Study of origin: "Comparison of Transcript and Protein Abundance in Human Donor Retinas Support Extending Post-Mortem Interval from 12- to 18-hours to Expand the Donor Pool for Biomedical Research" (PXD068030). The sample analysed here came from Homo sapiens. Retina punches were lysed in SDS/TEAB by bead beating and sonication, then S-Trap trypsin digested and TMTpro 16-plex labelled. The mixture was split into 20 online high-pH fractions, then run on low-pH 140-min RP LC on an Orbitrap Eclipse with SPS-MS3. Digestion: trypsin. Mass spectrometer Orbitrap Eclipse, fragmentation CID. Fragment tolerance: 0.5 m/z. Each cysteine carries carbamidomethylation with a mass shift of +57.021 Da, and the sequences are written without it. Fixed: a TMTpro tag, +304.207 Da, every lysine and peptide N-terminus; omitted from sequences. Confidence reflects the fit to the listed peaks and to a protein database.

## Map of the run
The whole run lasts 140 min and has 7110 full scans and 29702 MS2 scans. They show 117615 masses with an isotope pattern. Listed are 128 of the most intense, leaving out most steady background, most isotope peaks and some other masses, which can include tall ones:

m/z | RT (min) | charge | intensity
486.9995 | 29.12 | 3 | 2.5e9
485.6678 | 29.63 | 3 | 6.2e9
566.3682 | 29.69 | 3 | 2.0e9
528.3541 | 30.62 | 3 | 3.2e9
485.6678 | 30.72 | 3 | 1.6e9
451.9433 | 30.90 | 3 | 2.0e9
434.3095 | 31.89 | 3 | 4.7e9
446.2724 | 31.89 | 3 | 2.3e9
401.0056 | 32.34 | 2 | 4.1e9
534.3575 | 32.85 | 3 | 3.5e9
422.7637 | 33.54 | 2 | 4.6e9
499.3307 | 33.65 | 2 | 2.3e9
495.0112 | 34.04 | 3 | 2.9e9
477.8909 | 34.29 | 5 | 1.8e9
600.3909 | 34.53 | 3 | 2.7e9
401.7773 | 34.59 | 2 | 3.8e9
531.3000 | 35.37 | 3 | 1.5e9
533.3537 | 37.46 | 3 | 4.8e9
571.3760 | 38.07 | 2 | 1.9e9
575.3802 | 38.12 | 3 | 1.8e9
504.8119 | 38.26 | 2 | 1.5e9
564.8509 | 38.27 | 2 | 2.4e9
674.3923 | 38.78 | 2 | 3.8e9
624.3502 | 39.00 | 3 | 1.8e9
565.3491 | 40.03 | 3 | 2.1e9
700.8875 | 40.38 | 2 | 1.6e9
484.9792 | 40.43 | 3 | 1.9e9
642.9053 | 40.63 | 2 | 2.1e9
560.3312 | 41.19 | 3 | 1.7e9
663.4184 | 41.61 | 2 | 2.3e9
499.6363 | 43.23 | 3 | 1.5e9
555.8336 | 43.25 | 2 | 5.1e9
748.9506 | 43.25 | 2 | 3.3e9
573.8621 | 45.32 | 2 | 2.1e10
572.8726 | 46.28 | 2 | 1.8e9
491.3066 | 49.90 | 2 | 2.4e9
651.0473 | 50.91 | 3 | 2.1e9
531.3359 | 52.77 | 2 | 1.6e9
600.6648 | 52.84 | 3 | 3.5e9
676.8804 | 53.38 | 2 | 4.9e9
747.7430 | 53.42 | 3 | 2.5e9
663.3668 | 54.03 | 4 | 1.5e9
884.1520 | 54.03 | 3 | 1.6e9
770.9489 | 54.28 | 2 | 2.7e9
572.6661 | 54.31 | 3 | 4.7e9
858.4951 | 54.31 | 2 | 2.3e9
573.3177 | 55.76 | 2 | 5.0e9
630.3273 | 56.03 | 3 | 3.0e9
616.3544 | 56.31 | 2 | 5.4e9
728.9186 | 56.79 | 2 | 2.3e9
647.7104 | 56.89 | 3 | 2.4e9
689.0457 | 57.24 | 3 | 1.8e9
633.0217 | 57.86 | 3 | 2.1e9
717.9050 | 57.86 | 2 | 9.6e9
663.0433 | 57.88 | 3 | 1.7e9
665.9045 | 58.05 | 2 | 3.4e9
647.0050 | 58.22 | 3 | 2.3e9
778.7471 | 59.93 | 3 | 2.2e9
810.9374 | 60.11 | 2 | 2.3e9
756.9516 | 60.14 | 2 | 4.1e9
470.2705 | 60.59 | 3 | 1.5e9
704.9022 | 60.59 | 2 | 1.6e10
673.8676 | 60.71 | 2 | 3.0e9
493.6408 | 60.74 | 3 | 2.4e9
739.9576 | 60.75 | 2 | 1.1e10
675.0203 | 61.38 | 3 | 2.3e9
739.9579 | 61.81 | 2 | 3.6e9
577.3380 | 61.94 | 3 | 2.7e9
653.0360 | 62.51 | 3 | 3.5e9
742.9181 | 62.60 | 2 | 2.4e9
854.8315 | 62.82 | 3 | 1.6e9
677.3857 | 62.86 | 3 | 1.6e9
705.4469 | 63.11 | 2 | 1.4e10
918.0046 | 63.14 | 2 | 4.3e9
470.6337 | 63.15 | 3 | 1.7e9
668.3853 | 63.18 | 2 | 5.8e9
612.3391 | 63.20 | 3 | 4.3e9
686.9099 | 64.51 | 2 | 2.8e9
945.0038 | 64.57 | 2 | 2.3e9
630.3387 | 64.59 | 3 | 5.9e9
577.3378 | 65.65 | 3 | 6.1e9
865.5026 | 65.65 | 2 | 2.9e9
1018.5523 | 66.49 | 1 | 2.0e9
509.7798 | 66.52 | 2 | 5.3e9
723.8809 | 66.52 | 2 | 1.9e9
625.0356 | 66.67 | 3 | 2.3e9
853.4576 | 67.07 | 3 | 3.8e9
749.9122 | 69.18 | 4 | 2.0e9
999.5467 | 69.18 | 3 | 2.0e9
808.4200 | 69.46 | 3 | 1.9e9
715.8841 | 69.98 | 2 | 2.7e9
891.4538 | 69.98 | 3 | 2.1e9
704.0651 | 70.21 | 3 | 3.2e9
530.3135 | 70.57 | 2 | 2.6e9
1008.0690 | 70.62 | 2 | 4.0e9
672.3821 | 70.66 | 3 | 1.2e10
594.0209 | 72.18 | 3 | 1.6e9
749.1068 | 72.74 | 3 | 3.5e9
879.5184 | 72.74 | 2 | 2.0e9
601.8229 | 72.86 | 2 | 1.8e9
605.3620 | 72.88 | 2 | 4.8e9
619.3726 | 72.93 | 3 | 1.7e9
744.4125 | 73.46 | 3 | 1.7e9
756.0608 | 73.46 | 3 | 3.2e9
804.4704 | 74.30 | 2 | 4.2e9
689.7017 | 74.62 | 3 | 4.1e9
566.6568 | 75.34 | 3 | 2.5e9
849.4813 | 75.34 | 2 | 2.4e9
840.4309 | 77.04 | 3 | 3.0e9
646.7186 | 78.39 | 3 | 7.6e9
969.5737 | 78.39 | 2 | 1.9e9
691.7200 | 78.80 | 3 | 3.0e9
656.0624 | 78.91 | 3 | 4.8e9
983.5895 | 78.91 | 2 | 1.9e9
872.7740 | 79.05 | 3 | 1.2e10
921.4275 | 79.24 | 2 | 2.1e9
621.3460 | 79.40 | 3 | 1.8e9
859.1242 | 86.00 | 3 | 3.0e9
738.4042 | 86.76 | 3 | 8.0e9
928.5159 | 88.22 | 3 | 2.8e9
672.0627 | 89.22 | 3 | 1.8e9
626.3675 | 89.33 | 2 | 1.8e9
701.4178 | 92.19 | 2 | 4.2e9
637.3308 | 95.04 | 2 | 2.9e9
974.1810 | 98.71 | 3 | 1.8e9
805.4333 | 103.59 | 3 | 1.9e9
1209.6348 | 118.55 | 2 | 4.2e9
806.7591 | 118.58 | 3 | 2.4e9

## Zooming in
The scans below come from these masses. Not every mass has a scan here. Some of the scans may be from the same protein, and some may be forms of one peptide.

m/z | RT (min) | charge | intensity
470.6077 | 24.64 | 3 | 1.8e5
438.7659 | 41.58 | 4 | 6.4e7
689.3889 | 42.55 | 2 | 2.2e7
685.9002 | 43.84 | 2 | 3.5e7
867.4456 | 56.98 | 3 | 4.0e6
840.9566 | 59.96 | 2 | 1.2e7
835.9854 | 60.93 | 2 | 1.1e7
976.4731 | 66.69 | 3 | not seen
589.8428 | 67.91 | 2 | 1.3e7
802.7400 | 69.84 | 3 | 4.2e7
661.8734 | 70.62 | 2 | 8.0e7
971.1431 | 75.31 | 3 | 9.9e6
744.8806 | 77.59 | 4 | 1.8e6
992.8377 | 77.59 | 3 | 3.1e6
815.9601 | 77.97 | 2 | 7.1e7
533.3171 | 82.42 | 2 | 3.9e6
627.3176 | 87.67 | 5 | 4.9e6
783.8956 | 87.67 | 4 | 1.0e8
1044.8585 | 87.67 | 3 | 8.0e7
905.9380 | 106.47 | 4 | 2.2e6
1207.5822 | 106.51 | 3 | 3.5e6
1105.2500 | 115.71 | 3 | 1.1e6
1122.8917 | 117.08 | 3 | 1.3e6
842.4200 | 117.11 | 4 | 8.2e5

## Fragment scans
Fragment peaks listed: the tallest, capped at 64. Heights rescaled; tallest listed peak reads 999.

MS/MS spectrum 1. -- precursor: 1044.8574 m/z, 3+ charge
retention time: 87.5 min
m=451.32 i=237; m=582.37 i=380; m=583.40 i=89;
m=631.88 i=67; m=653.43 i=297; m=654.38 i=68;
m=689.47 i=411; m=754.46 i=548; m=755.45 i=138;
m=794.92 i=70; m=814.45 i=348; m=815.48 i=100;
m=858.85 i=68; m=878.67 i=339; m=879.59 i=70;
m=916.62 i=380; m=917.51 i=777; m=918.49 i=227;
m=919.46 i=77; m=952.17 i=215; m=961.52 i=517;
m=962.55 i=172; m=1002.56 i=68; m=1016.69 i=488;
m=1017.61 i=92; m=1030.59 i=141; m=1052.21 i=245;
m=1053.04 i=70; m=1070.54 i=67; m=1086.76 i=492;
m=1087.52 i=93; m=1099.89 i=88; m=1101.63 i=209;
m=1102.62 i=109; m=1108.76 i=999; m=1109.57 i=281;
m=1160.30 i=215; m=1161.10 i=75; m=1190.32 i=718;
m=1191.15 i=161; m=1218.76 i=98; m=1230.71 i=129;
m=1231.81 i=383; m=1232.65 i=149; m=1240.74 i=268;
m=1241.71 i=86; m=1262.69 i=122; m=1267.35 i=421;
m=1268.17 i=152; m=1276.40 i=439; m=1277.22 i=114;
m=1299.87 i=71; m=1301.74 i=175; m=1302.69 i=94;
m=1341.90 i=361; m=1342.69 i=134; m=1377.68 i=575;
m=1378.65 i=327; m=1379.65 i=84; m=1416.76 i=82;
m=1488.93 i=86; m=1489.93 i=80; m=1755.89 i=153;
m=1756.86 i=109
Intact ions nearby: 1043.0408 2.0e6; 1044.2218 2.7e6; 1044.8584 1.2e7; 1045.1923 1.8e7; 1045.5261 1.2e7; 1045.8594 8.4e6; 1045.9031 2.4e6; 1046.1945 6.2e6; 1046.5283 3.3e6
Call: GSIHDFPGFDPNQDAEALYTAMK (prob. 0.99)
Peak annotations: 1108.76 [b_18^2], 917.51 [y_5], 1190.32 [b_19^2], 1377.68 [b_10], 754.46 [y_4], 961.52 [b_6], 1086.76 [y_17^2], 1016.69 [b_16^2], 1276.40 [b_21^2], 1267.35 [b_21-H2O^2], 689.47 [b_10^2], 1231.81 [b_20-H2O^2], 916.62 [b_14^2], 582.37 [y_2], 1341.90 [b_22^2], 814.45 [b_5], 878.67 [y_13^2], 1378.65 [b_10 13C], 653.43 [y_3], 1240.74 [b_20^2], 1052.21 [b_17^2], 451.32 [y_1], 918.49 [y_5 13C], 952.17 [b_15^2], 1160.30 [y_18^2], 1101.63 [y_7], 1301.74 [y_9], 962.55 [b_6 13C], 1755.89 [y_13], 1030.59 [y_6], 755.45 [y_4 13C], 1230.71 [y_8], 1262.69 [b_9], 1756.86 [y_13 13C], 1102.62 [y_7 13C], 815.48 [b_5 13C], 1302.69 [y_9 13C], 583.40 [y_2 13C], 1416.76 [y_10], 794.92 [b_12^2], 654.38 [y_3 13C], 858.85 [b_13^2], 631.88 [b_9^2]

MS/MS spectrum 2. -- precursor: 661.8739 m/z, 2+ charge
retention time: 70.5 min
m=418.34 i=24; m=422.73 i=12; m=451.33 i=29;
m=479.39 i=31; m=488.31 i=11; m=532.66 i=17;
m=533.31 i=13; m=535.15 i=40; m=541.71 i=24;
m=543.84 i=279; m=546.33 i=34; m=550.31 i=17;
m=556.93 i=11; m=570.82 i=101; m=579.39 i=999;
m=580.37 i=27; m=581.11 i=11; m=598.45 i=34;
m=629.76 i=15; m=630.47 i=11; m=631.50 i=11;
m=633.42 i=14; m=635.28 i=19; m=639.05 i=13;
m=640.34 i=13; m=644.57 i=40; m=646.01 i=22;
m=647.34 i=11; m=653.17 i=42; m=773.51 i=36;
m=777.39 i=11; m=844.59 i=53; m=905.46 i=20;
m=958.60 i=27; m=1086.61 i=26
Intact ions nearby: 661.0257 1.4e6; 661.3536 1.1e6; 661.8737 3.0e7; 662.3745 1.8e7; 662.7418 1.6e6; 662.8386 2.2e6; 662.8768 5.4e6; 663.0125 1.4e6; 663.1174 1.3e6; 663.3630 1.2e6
Call: LQLNANQAF (prob. 0.90)
Peak annotations: 844.59 [b_5], 773.51 [b_4], 546.33 [b_2], 479.39 [y_4], 958.60 [b_6], 1086.61 [b_7], 418.34 [b_1], 905.46 [y_8]

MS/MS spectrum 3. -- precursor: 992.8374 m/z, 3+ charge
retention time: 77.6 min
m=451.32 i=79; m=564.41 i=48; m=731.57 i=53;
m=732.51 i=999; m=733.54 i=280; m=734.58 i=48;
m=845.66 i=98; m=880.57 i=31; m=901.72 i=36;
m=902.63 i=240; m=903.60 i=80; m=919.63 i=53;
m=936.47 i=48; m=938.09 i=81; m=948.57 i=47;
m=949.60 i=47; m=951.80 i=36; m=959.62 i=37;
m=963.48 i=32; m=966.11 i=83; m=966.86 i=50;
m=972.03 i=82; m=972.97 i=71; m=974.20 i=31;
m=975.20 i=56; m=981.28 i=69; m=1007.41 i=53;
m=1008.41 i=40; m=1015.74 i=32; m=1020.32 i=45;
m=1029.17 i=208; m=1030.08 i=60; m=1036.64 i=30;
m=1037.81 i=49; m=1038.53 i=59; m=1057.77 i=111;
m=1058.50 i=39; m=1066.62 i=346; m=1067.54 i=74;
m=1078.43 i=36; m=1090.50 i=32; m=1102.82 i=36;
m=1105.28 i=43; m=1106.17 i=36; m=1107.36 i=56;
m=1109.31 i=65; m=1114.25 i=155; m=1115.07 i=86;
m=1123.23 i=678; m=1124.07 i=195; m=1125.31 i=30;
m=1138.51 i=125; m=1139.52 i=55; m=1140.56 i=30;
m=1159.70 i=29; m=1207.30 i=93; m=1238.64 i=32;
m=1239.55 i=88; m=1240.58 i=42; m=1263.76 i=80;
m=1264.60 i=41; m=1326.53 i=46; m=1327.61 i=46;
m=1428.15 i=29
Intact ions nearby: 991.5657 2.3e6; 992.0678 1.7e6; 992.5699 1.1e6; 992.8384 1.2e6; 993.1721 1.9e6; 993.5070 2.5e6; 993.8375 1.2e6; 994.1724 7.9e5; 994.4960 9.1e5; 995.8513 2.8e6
Call: QDMEQAMTSSEM[Oxidation]ANSLGLPALK (prob. 0.98)
Peak annotations: 732.51 [y_4], 1123.23 [b_18^2], 1066.62 [b_17^2], 733.54 [y_4 13C], 902.63 [y_6], 1029.17 [b_16-H2O^2], 1114.25 [b_18-H2O^2], 1138.51 [b_7], 1057.77 [b_17-H2O^2], 845.66 [y_5 or b_12^2], 1207.30 [b_20^2], 1239.55 [b_8], 938.09 [b_14^2], 1263.76 [b_21^2 or y_21-H2O^2], 903.60 [y_6 13C], 451.32 [y_1], 1139.52 [b_7 13C], 1007.41 [b_6], 564.41 [y_2], 936.47 [b_5], 1327.61 [b_9 13C], 1326.53 [b_9], 1240.58 [b_8 13C], 1008.41 [b_6 13C], 1102.82 [y_8], 1015.74 [y_7]

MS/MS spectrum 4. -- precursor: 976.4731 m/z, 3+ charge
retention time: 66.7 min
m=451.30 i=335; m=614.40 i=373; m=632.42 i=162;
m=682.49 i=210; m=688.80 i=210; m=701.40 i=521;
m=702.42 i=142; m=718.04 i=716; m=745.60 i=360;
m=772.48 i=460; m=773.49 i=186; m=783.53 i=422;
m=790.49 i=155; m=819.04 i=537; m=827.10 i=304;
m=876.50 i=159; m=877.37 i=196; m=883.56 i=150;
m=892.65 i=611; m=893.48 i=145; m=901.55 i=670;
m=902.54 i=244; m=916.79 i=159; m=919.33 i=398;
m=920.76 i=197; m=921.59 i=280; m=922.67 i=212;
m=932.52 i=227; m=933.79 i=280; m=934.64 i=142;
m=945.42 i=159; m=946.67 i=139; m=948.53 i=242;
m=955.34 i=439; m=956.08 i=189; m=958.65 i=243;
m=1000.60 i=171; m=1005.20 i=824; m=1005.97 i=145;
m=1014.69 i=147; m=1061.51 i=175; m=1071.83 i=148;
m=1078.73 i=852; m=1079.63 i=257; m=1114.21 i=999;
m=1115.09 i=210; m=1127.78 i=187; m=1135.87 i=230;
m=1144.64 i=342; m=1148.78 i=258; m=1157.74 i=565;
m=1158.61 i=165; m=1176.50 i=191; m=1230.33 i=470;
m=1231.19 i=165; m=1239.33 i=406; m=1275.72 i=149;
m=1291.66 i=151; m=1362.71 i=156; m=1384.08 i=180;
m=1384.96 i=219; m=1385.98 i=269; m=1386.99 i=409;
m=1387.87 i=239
Call: ASSHSTDLMEAMAM[Oxidation]GSVEASYK (prob. 0.98)
Peak annotations: 1114.21 [b_19^2], 1078.73 [b_18^2], 1005.20 [b_17-H2O^2], 718.04 [b_11^2], 901.55 [y_5], 892.65 [b_14^2], 1157.74 [b_20^2], 819.04 [b_13^2], 701.40 [y_3], 772.48 [y_4], 783.53 [b_12^2], 1239.33 [b_21^2], 614.40 [y_2], 1144.64 [y_8], 451.30 [y_1], 1148.78 [b_20-H2O^2], 902.54 [y_5 13C], 682.49 [b_10^2], 773.49 [y_4 13C], 1000.60 [y_6], 1362.71 [y_10], 1291.66 [y_9], 883.56 [b_14-H2O^2 or y_5-H2O], 702.42 [y_3 13C]

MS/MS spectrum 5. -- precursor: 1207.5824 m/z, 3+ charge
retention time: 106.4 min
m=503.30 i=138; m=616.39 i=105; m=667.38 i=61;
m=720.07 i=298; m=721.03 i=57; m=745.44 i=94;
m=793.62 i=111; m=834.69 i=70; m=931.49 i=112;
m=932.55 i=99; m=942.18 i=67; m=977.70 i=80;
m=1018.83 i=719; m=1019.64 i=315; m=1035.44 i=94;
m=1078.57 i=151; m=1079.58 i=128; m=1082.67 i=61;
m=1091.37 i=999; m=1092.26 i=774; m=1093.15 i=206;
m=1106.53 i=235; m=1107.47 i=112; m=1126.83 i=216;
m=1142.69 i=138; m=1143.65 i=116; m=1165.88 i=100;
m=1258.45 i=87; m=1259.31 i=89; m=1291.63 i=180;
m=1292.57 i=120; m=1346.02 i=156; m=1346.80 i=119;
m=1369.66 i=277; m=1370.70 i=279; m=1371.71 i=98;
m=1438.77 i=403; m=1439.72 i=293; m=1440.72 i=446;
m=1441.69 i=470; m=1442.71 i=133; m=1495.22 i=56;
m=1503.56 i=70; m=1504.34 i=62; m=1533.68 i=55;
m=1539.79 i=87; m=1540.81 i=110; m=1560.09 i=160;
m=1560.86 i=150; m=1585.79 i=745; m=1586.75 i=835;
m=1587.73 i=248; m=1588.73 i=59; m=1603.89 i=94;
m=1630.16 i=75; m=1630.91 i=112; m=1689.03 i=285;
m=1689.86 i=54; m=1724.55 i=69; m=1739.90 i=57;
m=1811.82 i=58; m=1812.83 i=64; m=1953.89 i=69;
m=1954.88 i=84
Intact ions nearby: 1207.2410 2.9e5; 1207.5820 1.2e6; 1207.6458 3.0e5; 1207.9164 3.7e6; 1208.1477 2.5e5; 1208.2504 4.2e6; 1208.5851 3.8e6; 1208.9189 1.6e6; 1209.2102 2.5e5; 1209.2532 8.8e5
Call: LSGGDDDAAGQFFPEAAQVAYQM[Oxidation]WELSAVAR (prob. 0.99)
Peak annotations: 1091.37 [b_19^2], 1586.75 [b_13 13C], 1585.79 [b_13], 1018.83 [y_18^2], 1441.69 [y_12 13C], 1440.72 [y_12], 1438.77 [b_24^2 or b_12], 720.07 [b_12^2], 1370.70 [y_11 13C], 1369.66 [y_11], 1106.53 [b_9], 1126.83 [b_20^2], 1291.63 [b_11], 1560.09 [b_26^2], 1346.02 [b_23^2], 1078.57 [y_9], 503.30 [y_5], 1079.58 [y_9 13C], 1292.57 [b_11 13C], 931.49 [y_8], 1107.47 [b_9 13C], 793.62 [b_13^2], 616.39 [y_6], 1165.88 [y_20^2], 745.44 [y_7], 1035.44 [b_8], 1258.45 [y_22^2], 1539.79 [y_13], 1954.88 [b_17 13C], 977.70 [b_17^2], 834.69 [y_14^2], 1953.89 [b_17], 942.18 [b_16^2], 1812.83 [b_15 13C], 1811.82 [b_15]

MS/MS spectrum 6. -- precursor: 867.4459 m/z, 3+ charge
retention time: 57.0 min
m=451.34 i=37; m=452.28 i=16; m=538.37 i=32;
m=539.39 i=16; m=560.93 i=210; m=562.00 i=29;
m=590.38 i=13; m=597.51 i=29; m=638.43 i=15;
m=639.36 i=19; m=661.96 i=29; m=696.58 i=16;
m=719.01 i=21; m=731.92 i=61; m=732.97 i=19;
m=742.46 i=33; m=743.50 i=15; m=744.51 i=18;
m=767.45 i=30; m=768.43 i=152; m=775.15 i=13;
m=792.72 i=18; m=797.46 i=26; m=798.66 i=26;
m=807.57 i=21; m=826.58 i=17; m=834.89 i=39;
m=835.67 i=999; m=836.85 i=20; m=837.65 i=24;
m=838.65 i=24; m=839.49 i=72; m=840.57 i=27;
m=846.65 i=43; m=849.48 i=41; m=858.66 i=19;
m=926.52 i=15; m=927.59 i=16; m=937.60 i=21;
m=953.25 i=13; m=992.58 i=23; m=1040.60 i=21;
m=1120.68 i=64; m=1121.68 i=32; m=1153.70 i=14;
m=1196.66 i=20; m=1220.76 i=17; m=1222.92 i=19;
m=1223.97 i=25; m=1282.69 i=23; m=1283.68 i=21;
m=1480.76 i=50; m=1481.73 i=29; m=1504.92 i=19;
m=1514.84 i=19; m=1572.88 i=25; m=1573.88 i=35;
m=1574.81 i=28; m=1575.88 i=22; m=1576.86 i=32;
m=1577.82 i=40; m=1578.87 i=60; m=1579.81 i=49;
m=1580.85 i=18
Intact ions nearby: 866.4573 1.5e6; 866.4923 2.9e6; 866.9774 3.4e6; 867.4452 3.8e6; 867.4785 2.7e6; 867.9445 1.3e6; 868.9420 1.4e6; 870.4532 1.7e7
Call: SYLM[Oxidation]TNYESAPPSPQYK (prob. 0.90)
Peak annotations: 560.93 [y_7^2], 839.49 [y_4], 1120.68 [y_7], 731.92 [b_10-H2O^2], 1480.76 [b_10], 1577.82 [b_11], 451.34 [y_1], 742.46 [y_3], 1121.68 [y_7 13C], 1481.73 [b_10 13C], 661.96 [b_8^2], 840.57 [y_4 13C], 797.46 [b_4-H2O], 743.50 [y_3 13C]

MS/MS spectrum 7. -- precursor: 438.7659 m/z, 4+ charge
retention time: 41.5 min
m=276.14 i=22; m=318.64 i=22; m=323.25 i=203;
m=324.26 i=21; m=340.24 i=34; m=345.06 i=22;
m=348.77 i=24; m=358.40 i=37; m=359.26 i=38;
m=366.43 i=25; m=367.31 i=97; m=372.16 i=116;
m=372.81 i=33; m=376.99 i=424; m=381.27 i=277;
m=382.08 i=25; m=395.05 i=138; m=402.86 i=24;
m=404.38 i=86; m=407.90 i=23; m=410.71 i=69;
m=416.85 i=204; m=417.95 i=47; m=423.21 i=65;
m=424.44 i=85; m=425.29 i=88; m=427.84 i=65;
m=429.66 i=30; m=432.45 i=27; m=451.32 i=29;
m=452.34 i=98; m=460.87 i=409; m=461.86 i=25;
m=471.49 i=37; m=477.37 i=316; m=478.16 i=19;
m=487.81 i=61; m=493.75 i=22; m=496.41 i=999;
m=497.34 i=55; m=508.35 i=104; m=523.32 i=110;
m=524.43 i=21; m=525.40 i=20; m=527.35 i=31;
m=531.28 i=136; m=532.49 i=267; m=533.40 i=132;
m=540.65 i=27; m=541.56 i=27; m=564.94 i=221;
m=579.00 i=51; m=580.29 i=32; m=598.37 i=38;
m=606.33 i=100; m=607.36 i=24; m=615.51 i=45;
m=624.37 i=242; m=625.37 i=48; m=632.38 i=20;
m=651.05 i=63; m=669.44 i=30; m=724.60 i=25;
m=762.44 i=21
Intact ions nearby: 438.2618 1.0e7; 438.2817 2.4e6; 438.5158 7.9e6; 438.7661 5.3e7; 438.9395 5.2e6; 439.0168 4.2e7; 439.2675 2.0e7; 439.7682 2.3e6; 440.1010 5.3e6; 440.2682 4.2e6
Call: unassigned

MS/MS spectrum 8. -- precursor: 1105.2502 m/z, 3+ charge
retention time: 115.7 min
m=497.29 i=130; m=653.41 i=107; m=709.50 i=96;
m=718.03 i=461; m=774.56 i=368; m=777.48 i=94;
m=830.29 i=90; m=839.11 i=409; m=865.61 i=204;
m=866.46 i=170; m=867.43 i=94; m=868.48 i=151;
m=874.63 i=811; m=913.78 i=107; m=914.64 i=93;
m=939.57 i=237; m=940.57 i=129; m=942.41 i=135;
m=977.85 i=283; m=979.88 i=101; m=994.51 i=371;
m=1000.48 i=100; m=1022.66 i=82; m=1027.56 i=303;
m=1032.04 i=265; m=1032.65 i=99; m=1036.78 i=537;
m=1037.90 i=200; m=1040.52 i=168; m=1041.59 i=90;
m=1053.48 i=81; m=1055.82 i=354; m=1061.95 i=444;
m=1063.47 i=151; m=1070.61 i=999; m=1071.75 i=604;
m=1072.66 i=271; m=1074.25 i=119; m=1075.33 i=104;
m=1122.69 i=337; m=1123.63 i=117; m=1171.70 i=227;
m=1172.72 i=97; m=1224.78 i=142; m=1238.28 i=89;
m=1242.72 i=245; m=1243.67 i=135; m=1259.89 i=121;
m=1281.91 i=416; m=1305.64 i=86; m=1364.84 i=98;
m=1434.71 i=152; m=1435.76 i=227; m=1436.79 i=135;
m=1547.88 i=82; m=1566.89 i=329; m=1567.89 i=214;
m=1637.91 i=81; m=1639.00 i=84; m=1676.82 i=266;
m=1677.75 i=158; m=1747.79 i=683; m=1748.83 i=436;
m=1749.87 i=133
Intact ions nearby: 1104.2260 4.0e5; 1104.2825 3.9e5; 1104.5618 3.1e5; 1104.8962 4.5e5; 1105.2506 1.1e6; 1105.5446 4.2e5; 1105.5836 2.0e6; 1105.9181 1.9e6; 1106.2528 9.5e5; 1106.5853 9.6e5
Call: LLDQCENQELEAPGGIATPPVYGQLLAL (prob. 0.90)
Peak annotations: 1070.61 [y_10], 874.63 [b_12^2], 1747.79 [b_12], 1071.75 [y_10 13C], 1036.78 [b_16^2], 718.03 [b_9^2], 1748.83 [b_12 13C], 839.11 [b_11^2], 774.56 [b_4], 1122.69 [b_18^2], 1566.89 [y_16], 1027.56 [b_16-H2O^2], 1676.82 [b_11], 1242.72 [y_12], 1171.70 [y_11], 1567.89 [y_16 13C], 1677.75 [b_11 13C], 1434.71 [b_9], 1063.47 [b_6], 1224.78 [y_12-H2O], 1243.67 [y_12 13C], 979.88 [b_15^2], 1172.72 [y_11 13C], 777.48 [y_7], 1305.64 [b_8], 1639.00 [y_17 13C], 1637.91 [y_17]

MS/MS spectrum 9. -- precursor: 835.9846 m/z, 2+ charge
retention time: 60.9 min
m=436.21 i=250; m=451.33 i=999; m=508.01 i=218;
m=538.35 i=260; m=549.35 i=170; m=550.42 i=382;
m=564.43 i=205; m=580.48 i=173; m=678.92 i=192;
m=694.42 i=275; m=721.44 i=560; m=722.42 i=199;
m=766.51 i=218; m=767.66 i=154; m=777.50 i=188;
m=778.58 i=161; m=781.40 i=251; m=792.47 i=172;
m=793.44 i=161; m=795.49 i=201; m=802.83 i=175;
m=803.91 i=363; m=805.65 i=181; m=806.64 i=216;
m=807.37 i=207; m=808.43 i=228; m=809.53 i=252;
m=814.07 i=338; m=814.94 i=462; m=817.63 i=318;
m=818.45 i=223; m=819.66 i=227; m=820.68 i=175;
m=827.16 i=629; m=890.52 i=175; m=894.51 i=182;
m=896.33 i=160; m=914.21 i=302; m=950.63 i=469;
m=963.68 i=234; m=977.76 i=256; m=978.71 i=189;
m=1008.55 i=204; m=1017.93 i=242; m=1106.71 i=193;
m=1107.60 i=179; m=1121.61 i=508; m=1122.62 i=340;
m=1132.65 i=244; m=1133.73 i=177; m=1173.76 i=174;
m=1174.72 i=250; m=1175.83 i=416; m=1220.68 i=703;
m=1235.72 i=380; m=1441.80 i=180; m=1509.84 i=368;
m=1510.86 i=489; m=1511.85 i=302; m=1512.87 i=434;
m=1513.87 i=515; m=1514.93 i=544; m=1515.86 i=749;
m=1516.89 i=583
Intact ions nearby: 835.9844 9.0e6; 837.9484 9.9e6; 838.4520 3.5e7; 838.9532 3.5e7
Call: MEESLNIVK (prob. 0.99)
Peak annotations: 451.33 [y_1], 1220.68 [b_8], 827.16 [precursor-H2O^2], 1121.61 [b_7], 550.42 [y_2], 1235.72 [y_8], 1122.62 [b_7 13C], 694.42 [b_3], 977.76 [y_6], 781.40 [b_4], 436.21 [b_1], 1008.55 [b_6], 1106.71 [y_7], 978.71 [y_6 13C], 777.50 [y_4], 894.51 [b_5], 890.52 [y_5]

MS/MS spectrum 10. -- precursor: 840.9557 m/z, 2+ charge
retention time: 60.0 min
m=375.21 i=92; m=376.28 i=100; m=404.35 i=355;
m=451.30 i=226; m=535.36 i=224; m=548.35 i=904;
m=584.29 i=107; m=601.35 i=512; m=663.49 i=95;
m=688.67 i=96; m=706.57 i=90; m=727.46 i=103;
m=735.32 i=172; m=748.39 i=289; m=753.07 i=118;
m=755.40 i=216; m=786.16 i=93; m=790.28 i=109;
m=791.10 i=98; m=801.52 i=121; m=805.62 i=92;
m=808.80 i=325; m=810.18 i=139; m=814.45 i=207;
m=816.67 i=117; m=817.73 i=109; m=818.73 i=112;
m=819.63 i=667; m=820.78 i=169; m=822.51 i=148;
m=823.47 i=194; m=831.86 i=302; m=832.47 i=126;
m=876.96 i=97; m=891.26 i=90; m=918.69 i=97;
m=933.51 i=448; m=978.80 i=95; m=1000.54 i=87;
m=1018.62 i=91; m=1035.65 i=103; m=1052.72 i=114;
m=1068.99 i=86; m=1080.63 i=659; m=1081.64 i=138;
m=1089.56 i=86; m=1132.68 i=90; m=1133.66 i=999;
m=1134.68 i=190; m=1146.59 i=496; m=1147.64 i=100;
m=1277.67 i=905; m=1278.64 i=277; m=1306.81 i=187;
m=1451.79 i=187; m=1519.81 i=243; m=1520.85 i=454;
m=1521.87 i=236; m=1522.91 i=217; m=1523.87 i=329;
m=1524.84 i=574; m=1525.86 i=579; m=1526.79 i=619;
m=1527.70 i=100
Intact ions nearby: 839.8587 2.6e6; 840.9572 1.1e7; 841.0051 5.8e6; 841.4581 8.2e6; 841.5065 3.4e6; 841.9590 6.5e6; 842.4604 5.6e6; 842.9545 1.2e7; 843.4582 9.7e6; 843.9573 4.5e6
Call: VMGNQVFPEVTR (prob. 0.99)
Peak annotations: 1277.67 [y_11], 1080.63 [b_7], 601.35 [y_5], 1146.59 [y_10], 933.51 [b_6], 404.35 [b_1], 831.86 [precursor-H2O^2], 748.39 [y_6], 1278.64 [y_11 13C], 535.36 [b_2], 1306.81 [b_9], 1081.64 [b_7 13C], 584.29 [y_5-NH3], 376.28 [a_1], 1147.64 [y_10 13C], 375.21 [y_3], 1089.56 [y_9]

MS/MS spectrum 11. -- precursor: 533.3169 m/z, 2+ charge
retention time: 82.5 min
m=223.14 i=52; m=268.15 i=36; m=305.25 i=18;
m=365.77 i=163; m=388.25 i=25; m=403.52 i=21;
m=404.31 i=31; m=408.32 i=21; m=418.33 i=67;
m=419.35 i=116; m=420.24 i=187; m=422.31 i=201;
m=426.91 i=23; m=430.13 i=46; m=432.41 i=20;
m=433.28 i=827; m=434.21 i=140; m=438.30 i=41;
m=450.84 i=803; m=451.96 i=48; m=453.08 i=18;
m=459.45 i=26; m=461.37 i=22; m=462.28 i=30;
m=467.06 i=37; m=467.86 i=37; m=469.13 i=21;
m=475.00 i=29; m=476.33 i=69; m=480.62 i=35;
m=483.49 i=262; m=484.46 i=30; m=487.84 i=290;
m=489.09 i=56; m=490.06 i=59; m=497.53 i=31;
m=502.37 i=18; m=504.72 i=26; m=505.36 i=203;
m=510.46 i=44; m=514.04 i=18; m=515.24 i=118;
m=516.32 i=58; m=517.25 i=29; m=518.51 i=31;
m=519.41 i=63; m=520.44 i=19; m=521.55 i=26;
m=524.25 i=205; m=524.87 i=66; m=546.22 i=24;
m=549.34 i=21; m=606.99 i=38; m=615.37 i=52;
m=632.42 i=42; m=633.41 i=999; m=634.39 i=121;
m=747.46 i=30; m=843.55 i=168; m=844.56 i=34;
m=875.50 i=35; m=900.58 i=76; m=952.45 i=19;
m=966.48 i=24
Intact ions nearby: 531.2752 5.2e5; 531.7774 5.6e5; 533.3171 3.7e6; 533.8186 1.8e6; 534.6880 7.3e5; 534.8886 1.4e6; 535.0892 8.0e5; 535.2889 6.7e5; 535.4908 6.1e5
Call: GASLPLGF (prob. 0.95)
Peak annotations: 633.41 [y_6], 433.28 [y_4 or b_2], 524.25 [precursor-H2O^2], 843.55 [b_6], 634.39 [y_6 13C], 900.58 [b_7], 223.14 [y_2], 844.56 [b_6 13C], 502.37 [b_3-H2O]

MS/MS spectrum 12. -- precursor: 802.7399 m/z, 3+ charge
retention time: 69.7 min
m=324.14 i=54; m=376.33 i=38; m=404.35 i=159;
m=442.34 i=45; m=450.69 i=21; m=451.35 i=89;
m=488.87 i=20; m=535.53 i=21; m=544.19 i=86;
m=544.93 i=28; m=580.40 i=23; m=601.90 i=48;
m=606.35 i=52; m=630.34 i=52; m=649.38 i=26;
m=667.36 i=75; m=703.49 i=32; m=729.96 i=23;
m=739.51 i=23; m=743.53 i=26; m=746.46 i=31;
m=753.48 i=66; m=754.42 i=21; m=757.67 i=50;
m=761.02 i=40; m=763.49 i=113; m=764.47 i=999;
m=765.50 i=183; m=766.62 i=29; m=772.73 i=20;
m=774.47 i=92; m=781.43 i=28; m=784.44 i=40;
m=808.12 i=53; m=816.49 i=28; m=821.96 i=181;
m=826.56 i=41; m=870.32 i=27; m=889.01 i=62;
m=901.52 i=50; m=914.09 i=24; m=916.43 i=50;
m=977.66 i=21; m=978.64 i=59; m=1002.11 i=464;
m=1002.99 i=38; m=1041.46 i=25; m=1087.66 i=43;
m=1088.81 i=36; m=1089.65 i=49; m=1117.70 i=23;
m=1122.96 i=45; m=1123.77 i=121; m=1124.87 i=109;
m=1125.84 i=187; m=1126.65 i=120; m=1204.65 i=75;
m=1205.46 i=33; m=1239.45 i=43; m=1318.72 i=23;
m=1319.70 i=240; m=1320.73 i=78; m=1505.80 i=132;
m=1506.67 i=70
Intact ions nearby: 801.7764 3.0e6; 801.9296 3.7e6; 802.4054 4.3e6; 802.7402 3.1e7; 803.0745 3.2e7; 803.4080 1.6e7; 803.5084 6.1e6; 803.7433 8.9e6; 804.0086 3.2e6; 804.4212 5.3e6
Call: VPEWCLDDWHPSEK (prob. 0.99)
Peak annotations: 764.47 [y_4], 1002.11 [y_13^2], 1319.70 [b_8], 765.50 [y_4 13C], 821.96 [b_10^2], 404.35 [b_1], 1505.80 [b_9], 451.35 [y_1], 544.19 [y_6^2], 1320.73 [b_8 13C], 667.36 [y_3], 1204.65 [b_7], 1506.67 [b_9 13C], 753.48 [b_9^2], 889.01 [y_11^2], 978.64 [b_13^2], 630.34 [b_3], 901.52 [y_5], 1089.65 [b_6], 601.90 [y_7^2], 1087.66 [y_6], 376.33 [a_1], 1088.81 [y_6 13C], 1205.46 [b_7 13C], 746.46 [y_4-H2O], 816.49 [b_4], 649.38 [y_3-H2O], 914.09 [b_12^2], 580.40 [y_2]

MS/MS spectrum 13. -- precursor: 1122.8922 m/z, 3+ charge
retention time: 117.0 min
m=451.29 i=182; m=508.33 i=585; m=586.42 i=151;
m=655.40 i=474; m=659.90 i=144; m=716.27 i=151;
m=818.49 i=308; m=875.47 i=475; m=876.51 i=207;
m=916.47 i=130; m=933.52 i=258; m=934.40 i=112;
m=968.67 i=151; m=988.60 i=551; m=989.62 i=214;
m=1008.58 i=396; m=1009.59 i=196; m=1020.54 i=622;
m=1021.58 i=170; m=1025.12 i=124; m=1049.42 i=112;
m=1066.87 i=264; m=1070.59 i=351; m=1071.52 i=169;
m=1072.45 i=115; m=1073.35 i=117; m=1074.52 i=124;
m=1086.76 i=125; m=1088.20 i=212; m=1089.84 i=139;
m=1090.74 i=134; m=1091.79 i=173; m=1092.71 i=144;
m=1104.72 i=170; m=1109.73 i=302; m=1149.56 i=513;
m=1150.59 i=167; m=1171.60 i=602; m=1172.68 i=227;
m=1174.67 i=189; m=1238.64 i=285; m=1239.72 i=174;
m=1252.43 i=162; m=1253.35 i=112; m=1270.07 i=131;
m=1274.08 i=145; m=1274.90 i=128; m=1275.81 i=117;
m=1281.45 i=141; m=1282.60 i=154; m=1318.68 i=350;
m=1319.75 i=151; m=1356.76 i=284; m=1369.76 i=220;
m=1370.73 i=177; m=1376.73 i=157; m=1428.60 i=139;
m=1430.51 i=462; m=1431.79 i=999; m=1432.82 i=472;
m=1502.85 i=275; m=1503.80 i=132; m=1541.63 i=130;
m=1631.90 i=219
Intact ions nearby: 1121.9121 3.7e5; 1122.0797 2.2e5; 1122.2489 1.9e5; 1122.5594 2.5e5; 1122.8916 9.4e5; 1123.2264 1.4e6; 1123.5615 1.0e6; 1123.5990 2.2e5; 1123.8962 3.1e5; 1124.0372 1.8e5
Call: FIDNTLYFIAEDDENLESDYFGK (prob. 0.99)
Peak annotations: 1431.79 [b_9], 1020.54 [y_6], 1171.60 [b_7], 508.33 [y_2], 1149.56 [y_7], 655.40 [y_3], 1432.82 [b_9 13C], 1430.51 [b_21^2], 1008.58 [b_6], 1318.68 [b_8], 818.49 [y_4], 1109.73 [b_16^2], 1356.76 [b_20^2], 1502.85 [b_10], 933.52 [y_5], 1172.68 [b_7 13C], 1631.90 [b_11], 1009.59 [b_6 13C], 451.29 [y_1], 1021.58 [y_6 13C], 1150.59 [y_7 13C], 1376.73 [y_9], 968.67 [y_14^2], 1319.75 [b_8 13C], 1503.80 [b_10 13C], 916.47 [y_5-NH3], 1025.12 [y_15^2], 934.40 [y_5 13C]

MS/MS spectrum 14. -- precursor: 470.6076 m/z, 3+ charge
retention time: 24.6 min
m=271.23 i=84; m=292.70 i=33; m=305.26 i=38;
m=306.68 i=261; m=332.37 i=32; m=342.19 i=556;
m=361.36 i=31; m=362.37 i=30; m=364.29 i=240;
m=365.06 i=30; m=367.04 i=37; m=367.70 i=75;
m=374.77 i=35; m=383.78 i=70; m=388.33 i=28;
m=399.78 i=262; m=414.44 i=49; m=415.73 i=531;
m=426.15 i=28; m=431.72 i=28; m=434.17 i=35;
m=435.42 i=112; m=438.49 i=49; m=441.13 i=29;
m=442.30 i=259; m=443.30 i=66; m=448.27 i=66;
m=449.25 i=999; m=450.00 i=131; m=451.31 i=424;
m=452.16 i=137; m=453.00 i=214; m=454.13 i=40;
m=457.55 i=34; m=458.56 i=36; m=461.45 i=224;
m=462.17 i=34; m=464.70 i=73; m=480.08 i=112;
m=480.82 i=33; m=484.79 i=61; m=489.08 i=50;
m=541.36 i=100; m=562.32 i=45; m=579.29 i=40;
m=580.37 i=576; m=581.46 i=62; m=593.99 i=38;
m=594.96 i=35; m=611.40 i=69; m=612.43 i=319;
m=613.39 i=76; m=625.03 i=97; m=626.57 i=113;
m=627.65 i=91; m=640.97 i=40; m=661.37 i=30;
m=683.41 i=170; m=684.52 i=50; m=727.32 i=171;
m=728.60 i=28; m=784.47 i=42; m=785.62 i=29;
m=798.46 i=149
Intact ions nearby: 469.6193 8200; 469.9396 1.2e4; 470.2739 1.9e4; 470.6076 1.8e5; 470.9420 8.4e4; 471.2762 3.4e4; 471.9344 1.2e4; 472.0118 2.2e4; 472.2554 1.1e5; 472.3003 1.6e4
Call: HVAAM[Oxidation]EK (prob. 0.99)
Peak annotations: 580.37 [y_2], 342.19 [b_4^2], 415.73 [b_5^2], 451.31 [y_1], 612.43 [b_3], 399.78 [y_4^2], 306.68 [b_3^2], 442.30 [b_1], 364.29 [y_3^2], 727.32 [y_3], 683.41 [b_4], 798.46 [y_4], 452.16 [y_1 13C], 435.42 [y_5^2], 541.36 [b_2], 271.23 [b_2^2], 613.39 [b_3 13C], 443.30 [b_1 13C], 581.46 [y_2 13C], 484.79 [y_6^2], 684.52 [b_4 13C], 562.32 [y_2-H2O]

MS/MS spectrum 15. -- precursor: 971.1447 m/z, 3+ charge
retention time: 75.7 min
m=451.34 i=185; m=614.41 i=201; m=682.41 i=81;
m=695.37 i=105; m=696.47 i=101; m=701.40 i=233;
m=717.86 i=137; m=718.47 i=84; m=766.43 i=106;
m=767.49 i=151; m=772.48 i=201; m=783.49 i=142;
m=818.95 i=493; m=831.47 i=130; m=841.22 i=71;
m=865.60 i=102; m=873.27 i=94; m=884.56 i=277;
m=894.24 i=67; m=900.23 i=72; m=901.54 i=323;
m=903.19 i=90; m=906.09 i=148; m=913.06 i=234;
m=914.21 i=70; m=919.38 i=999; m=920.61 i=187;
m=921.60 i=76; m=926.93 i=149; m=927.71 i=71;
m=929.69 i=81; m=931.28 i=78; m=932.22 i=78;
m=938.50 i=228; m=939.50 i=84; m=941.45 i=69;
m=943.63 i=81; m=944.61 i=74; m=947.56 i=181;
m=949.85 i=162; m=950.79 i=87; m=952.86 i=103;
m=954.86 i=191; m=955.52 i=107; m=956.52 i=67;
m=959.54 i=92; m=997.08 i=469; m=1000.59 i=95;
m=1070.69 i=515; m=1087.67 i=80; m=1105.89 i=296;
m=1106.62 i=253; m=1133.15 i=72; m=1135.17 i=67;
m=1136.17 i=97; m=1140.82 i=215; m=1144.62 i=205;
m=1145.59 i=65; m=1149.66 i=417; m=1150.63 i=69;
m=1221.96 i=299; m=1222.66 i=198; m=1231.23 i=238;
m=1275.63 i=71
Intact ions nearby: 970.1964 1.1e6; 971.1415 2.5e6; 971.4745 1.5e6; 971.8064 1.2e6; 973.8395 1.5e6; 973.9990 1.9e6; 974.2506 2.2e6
Against scan 4, this peptide measures about 15.99 Da lighter. Shared peaks include that scan's b_13^2, y_1, y_2, y_3, y_4, y_5, y_6 and y_8. Shifted by that mass, divided by the ion's charge: that scan's b_14^2 to 884.56, b_18^2 to 1070.69, b_19^2 to 1105.89, b_20^2 to 1149.66, b_21^2 to 1231.23.
Call: ASSHSTDLMEAMAMGSVEASYK (prob. 0.99)
Peak annotations: 1070.69 [b_18^2], 818.95 [b_13^2], 997.08 [b_17-H2O^2], 1149.66 [b_20^2], 901.54 [y_5], 1105.89 [b_19^2], 884.56 [b_14^2], 1231.23 [b_21^2], 913.06 [b_15^2], 701.40 [y_3], 1144.62 [y_8], 772.48 [y_4], 614.41 [y_2], 451.34 [y_1], 947.56 [b_16-H2O^2], 783.49 [b_12^2], 717.86 [b_11^2], 1000.59 [y_6], 682.41 [b_10^2], 1087.67 [y_7], 1275.63 [y_9], 1145.59 [y_8 13C]

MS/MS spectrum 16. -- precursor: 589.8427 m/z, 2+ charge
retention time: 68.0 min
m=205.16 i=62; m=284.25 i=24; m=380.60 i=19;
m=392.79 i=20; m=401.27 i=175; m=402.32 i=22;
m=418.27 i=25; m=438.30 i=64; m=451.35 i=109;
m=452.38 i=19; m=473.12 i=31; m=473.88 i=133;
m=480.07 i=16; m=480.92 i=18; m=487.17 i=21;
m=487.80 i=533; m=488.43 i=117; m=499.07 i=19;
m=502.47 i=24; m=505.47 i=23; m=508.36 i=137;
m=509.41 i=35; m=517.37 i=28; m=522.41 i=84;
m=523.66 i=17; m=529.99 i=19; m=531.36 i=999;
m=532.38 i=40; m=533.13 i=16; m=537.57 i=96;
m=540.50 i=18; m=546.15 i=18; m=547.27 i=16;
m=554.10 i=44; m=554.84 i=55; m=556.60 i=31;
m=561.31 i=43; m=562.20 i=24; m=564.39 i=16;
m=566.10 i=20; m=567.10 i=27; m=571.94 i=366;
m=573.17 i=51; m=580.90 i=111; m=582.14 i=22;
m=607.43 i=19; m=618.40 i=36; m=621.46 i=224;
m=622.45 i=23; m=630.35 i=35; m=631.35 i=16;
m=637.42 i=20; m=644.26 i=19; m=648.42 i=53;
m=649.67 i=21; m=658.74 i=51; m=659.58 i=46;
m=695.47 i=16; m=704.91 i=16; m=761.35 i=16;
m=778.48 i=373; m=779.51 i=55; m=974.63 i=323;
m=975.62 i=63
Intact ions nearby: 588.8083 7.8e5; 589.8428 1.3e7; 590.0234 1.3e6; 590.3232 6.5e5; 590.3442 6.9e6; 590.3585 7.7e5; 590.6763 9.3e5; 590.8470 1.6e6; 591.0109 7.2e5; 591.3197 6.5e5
Call: IISCPVSV (prob. 0.98)
Peak annotations: 531.36 [b_2], 778.48 [b_4], 974.63 [b_6], 401.27 [y_4], 580.90 [precursor-H2O^2], 975.62 [b_6 13C], 205.16 [y_2], 779.51 [b_4 13C], 648.42 [y_6], 561.31 [y_5], 532.38 [b_2 13C], 618.40 [b_3], 630.35 [y_6-H2O], 418.27 [b_1], 402.32 [y_4 13C], 631.35 [y_6-H2O 13C]

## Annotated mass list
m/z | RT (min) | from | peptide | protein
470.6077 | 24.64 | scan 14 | HVAAM[Oxidation]EK | HKDC1
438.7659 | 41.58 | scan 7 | unknown | -
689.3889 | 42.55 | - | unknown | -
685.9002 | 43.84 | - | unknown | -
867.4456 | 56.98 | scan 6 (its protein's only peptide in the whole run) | SYLM[Oxidation]TNYESAPPSPQYK | GGCT (rests on one peptide)
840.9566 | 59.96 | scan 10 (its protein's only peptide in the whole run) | VMGNQVFPEVTR | PKP1 (rests on one peptide)
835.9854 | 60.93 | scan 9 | MEESLNIVK | CCZ1
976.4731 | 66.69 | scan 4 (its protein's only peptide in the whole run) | ASSHSTDLMEAMAM[Oxidation]GSVEASYK | PKM (rests on one peptide)
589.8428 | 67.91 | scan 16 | IISCPVSV | SLC24A1
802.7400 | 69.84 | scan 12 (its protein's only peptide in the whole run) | VPEWCLDDWHPSEK | NDUFB9 (rests on one peptide)
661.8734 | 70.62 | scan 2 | LQLNANQAF | MAP1LC3B2 (or a close relative)
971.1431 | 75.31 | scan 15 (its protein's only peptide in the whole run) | ASSHSTDLMEAMAMGSVEASYK | PKM (rests on one peptide)
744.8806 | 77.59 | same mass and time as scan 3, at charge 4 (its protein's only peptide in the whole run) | QDMEQAMTSSEM[Oxidation]ANSLGLPALK | ARL1 (rests on one peptide)
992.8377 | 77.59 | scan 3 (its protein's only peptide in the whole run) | QDMEQAMTSSEM[Oxidation]ANSLGLPALK | ARL1 (rests on one peptide)
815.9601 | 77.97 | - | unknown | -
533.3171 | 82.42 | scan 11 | GASLPLGF | HKDC1
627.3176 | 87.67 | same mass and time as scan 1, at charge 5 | GSIHDFPGFDPNQDAEALYTAMK | ANXA6
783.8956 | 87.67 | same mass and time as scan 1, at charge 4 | GSIHDFPGFDPNQDAEALYTAMK | ANXA6
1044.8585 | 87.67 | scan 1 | GSIHDFPGFDPNQDAEALYTAMK | ANXA6
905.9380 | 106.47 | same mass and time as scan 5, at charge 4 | LSGGDDDAAGQFFPEAAQVAYQM[Oxidation]WELSAVAR | ANXA6
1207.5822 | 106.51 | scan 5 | LSGGDDDAAGQFFPEAAQVAYQM[Oxidation]WELSAVAR | ANXA6
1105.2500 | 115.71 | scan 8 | LLDQCENQELEAPGGIATPPVYGQLLAL | COPS8
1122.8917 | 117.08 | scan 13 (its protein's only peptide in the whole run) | FIDNTLYFIAEDDENLESDYFGK | IL18 (rests on one peptide)
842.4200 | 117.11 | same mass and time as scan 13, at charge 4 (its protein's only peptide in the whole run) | FIDNTLYFIAEDDENLESDYFGK | IL18 (rests on one peptide)

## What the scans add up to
- Scans 1 and 5: 2 peptides of Annexin A6 (ANXA6, P08133). These scans cover residues 12-34 and 320-350 of its 673 residues.
- Scans 11 and 14: 2 peptides of Hexokinase HKDC1 (HKDC1, Q2TB90). These scans cover residues 338-344 and 592-599 of its 917 residues.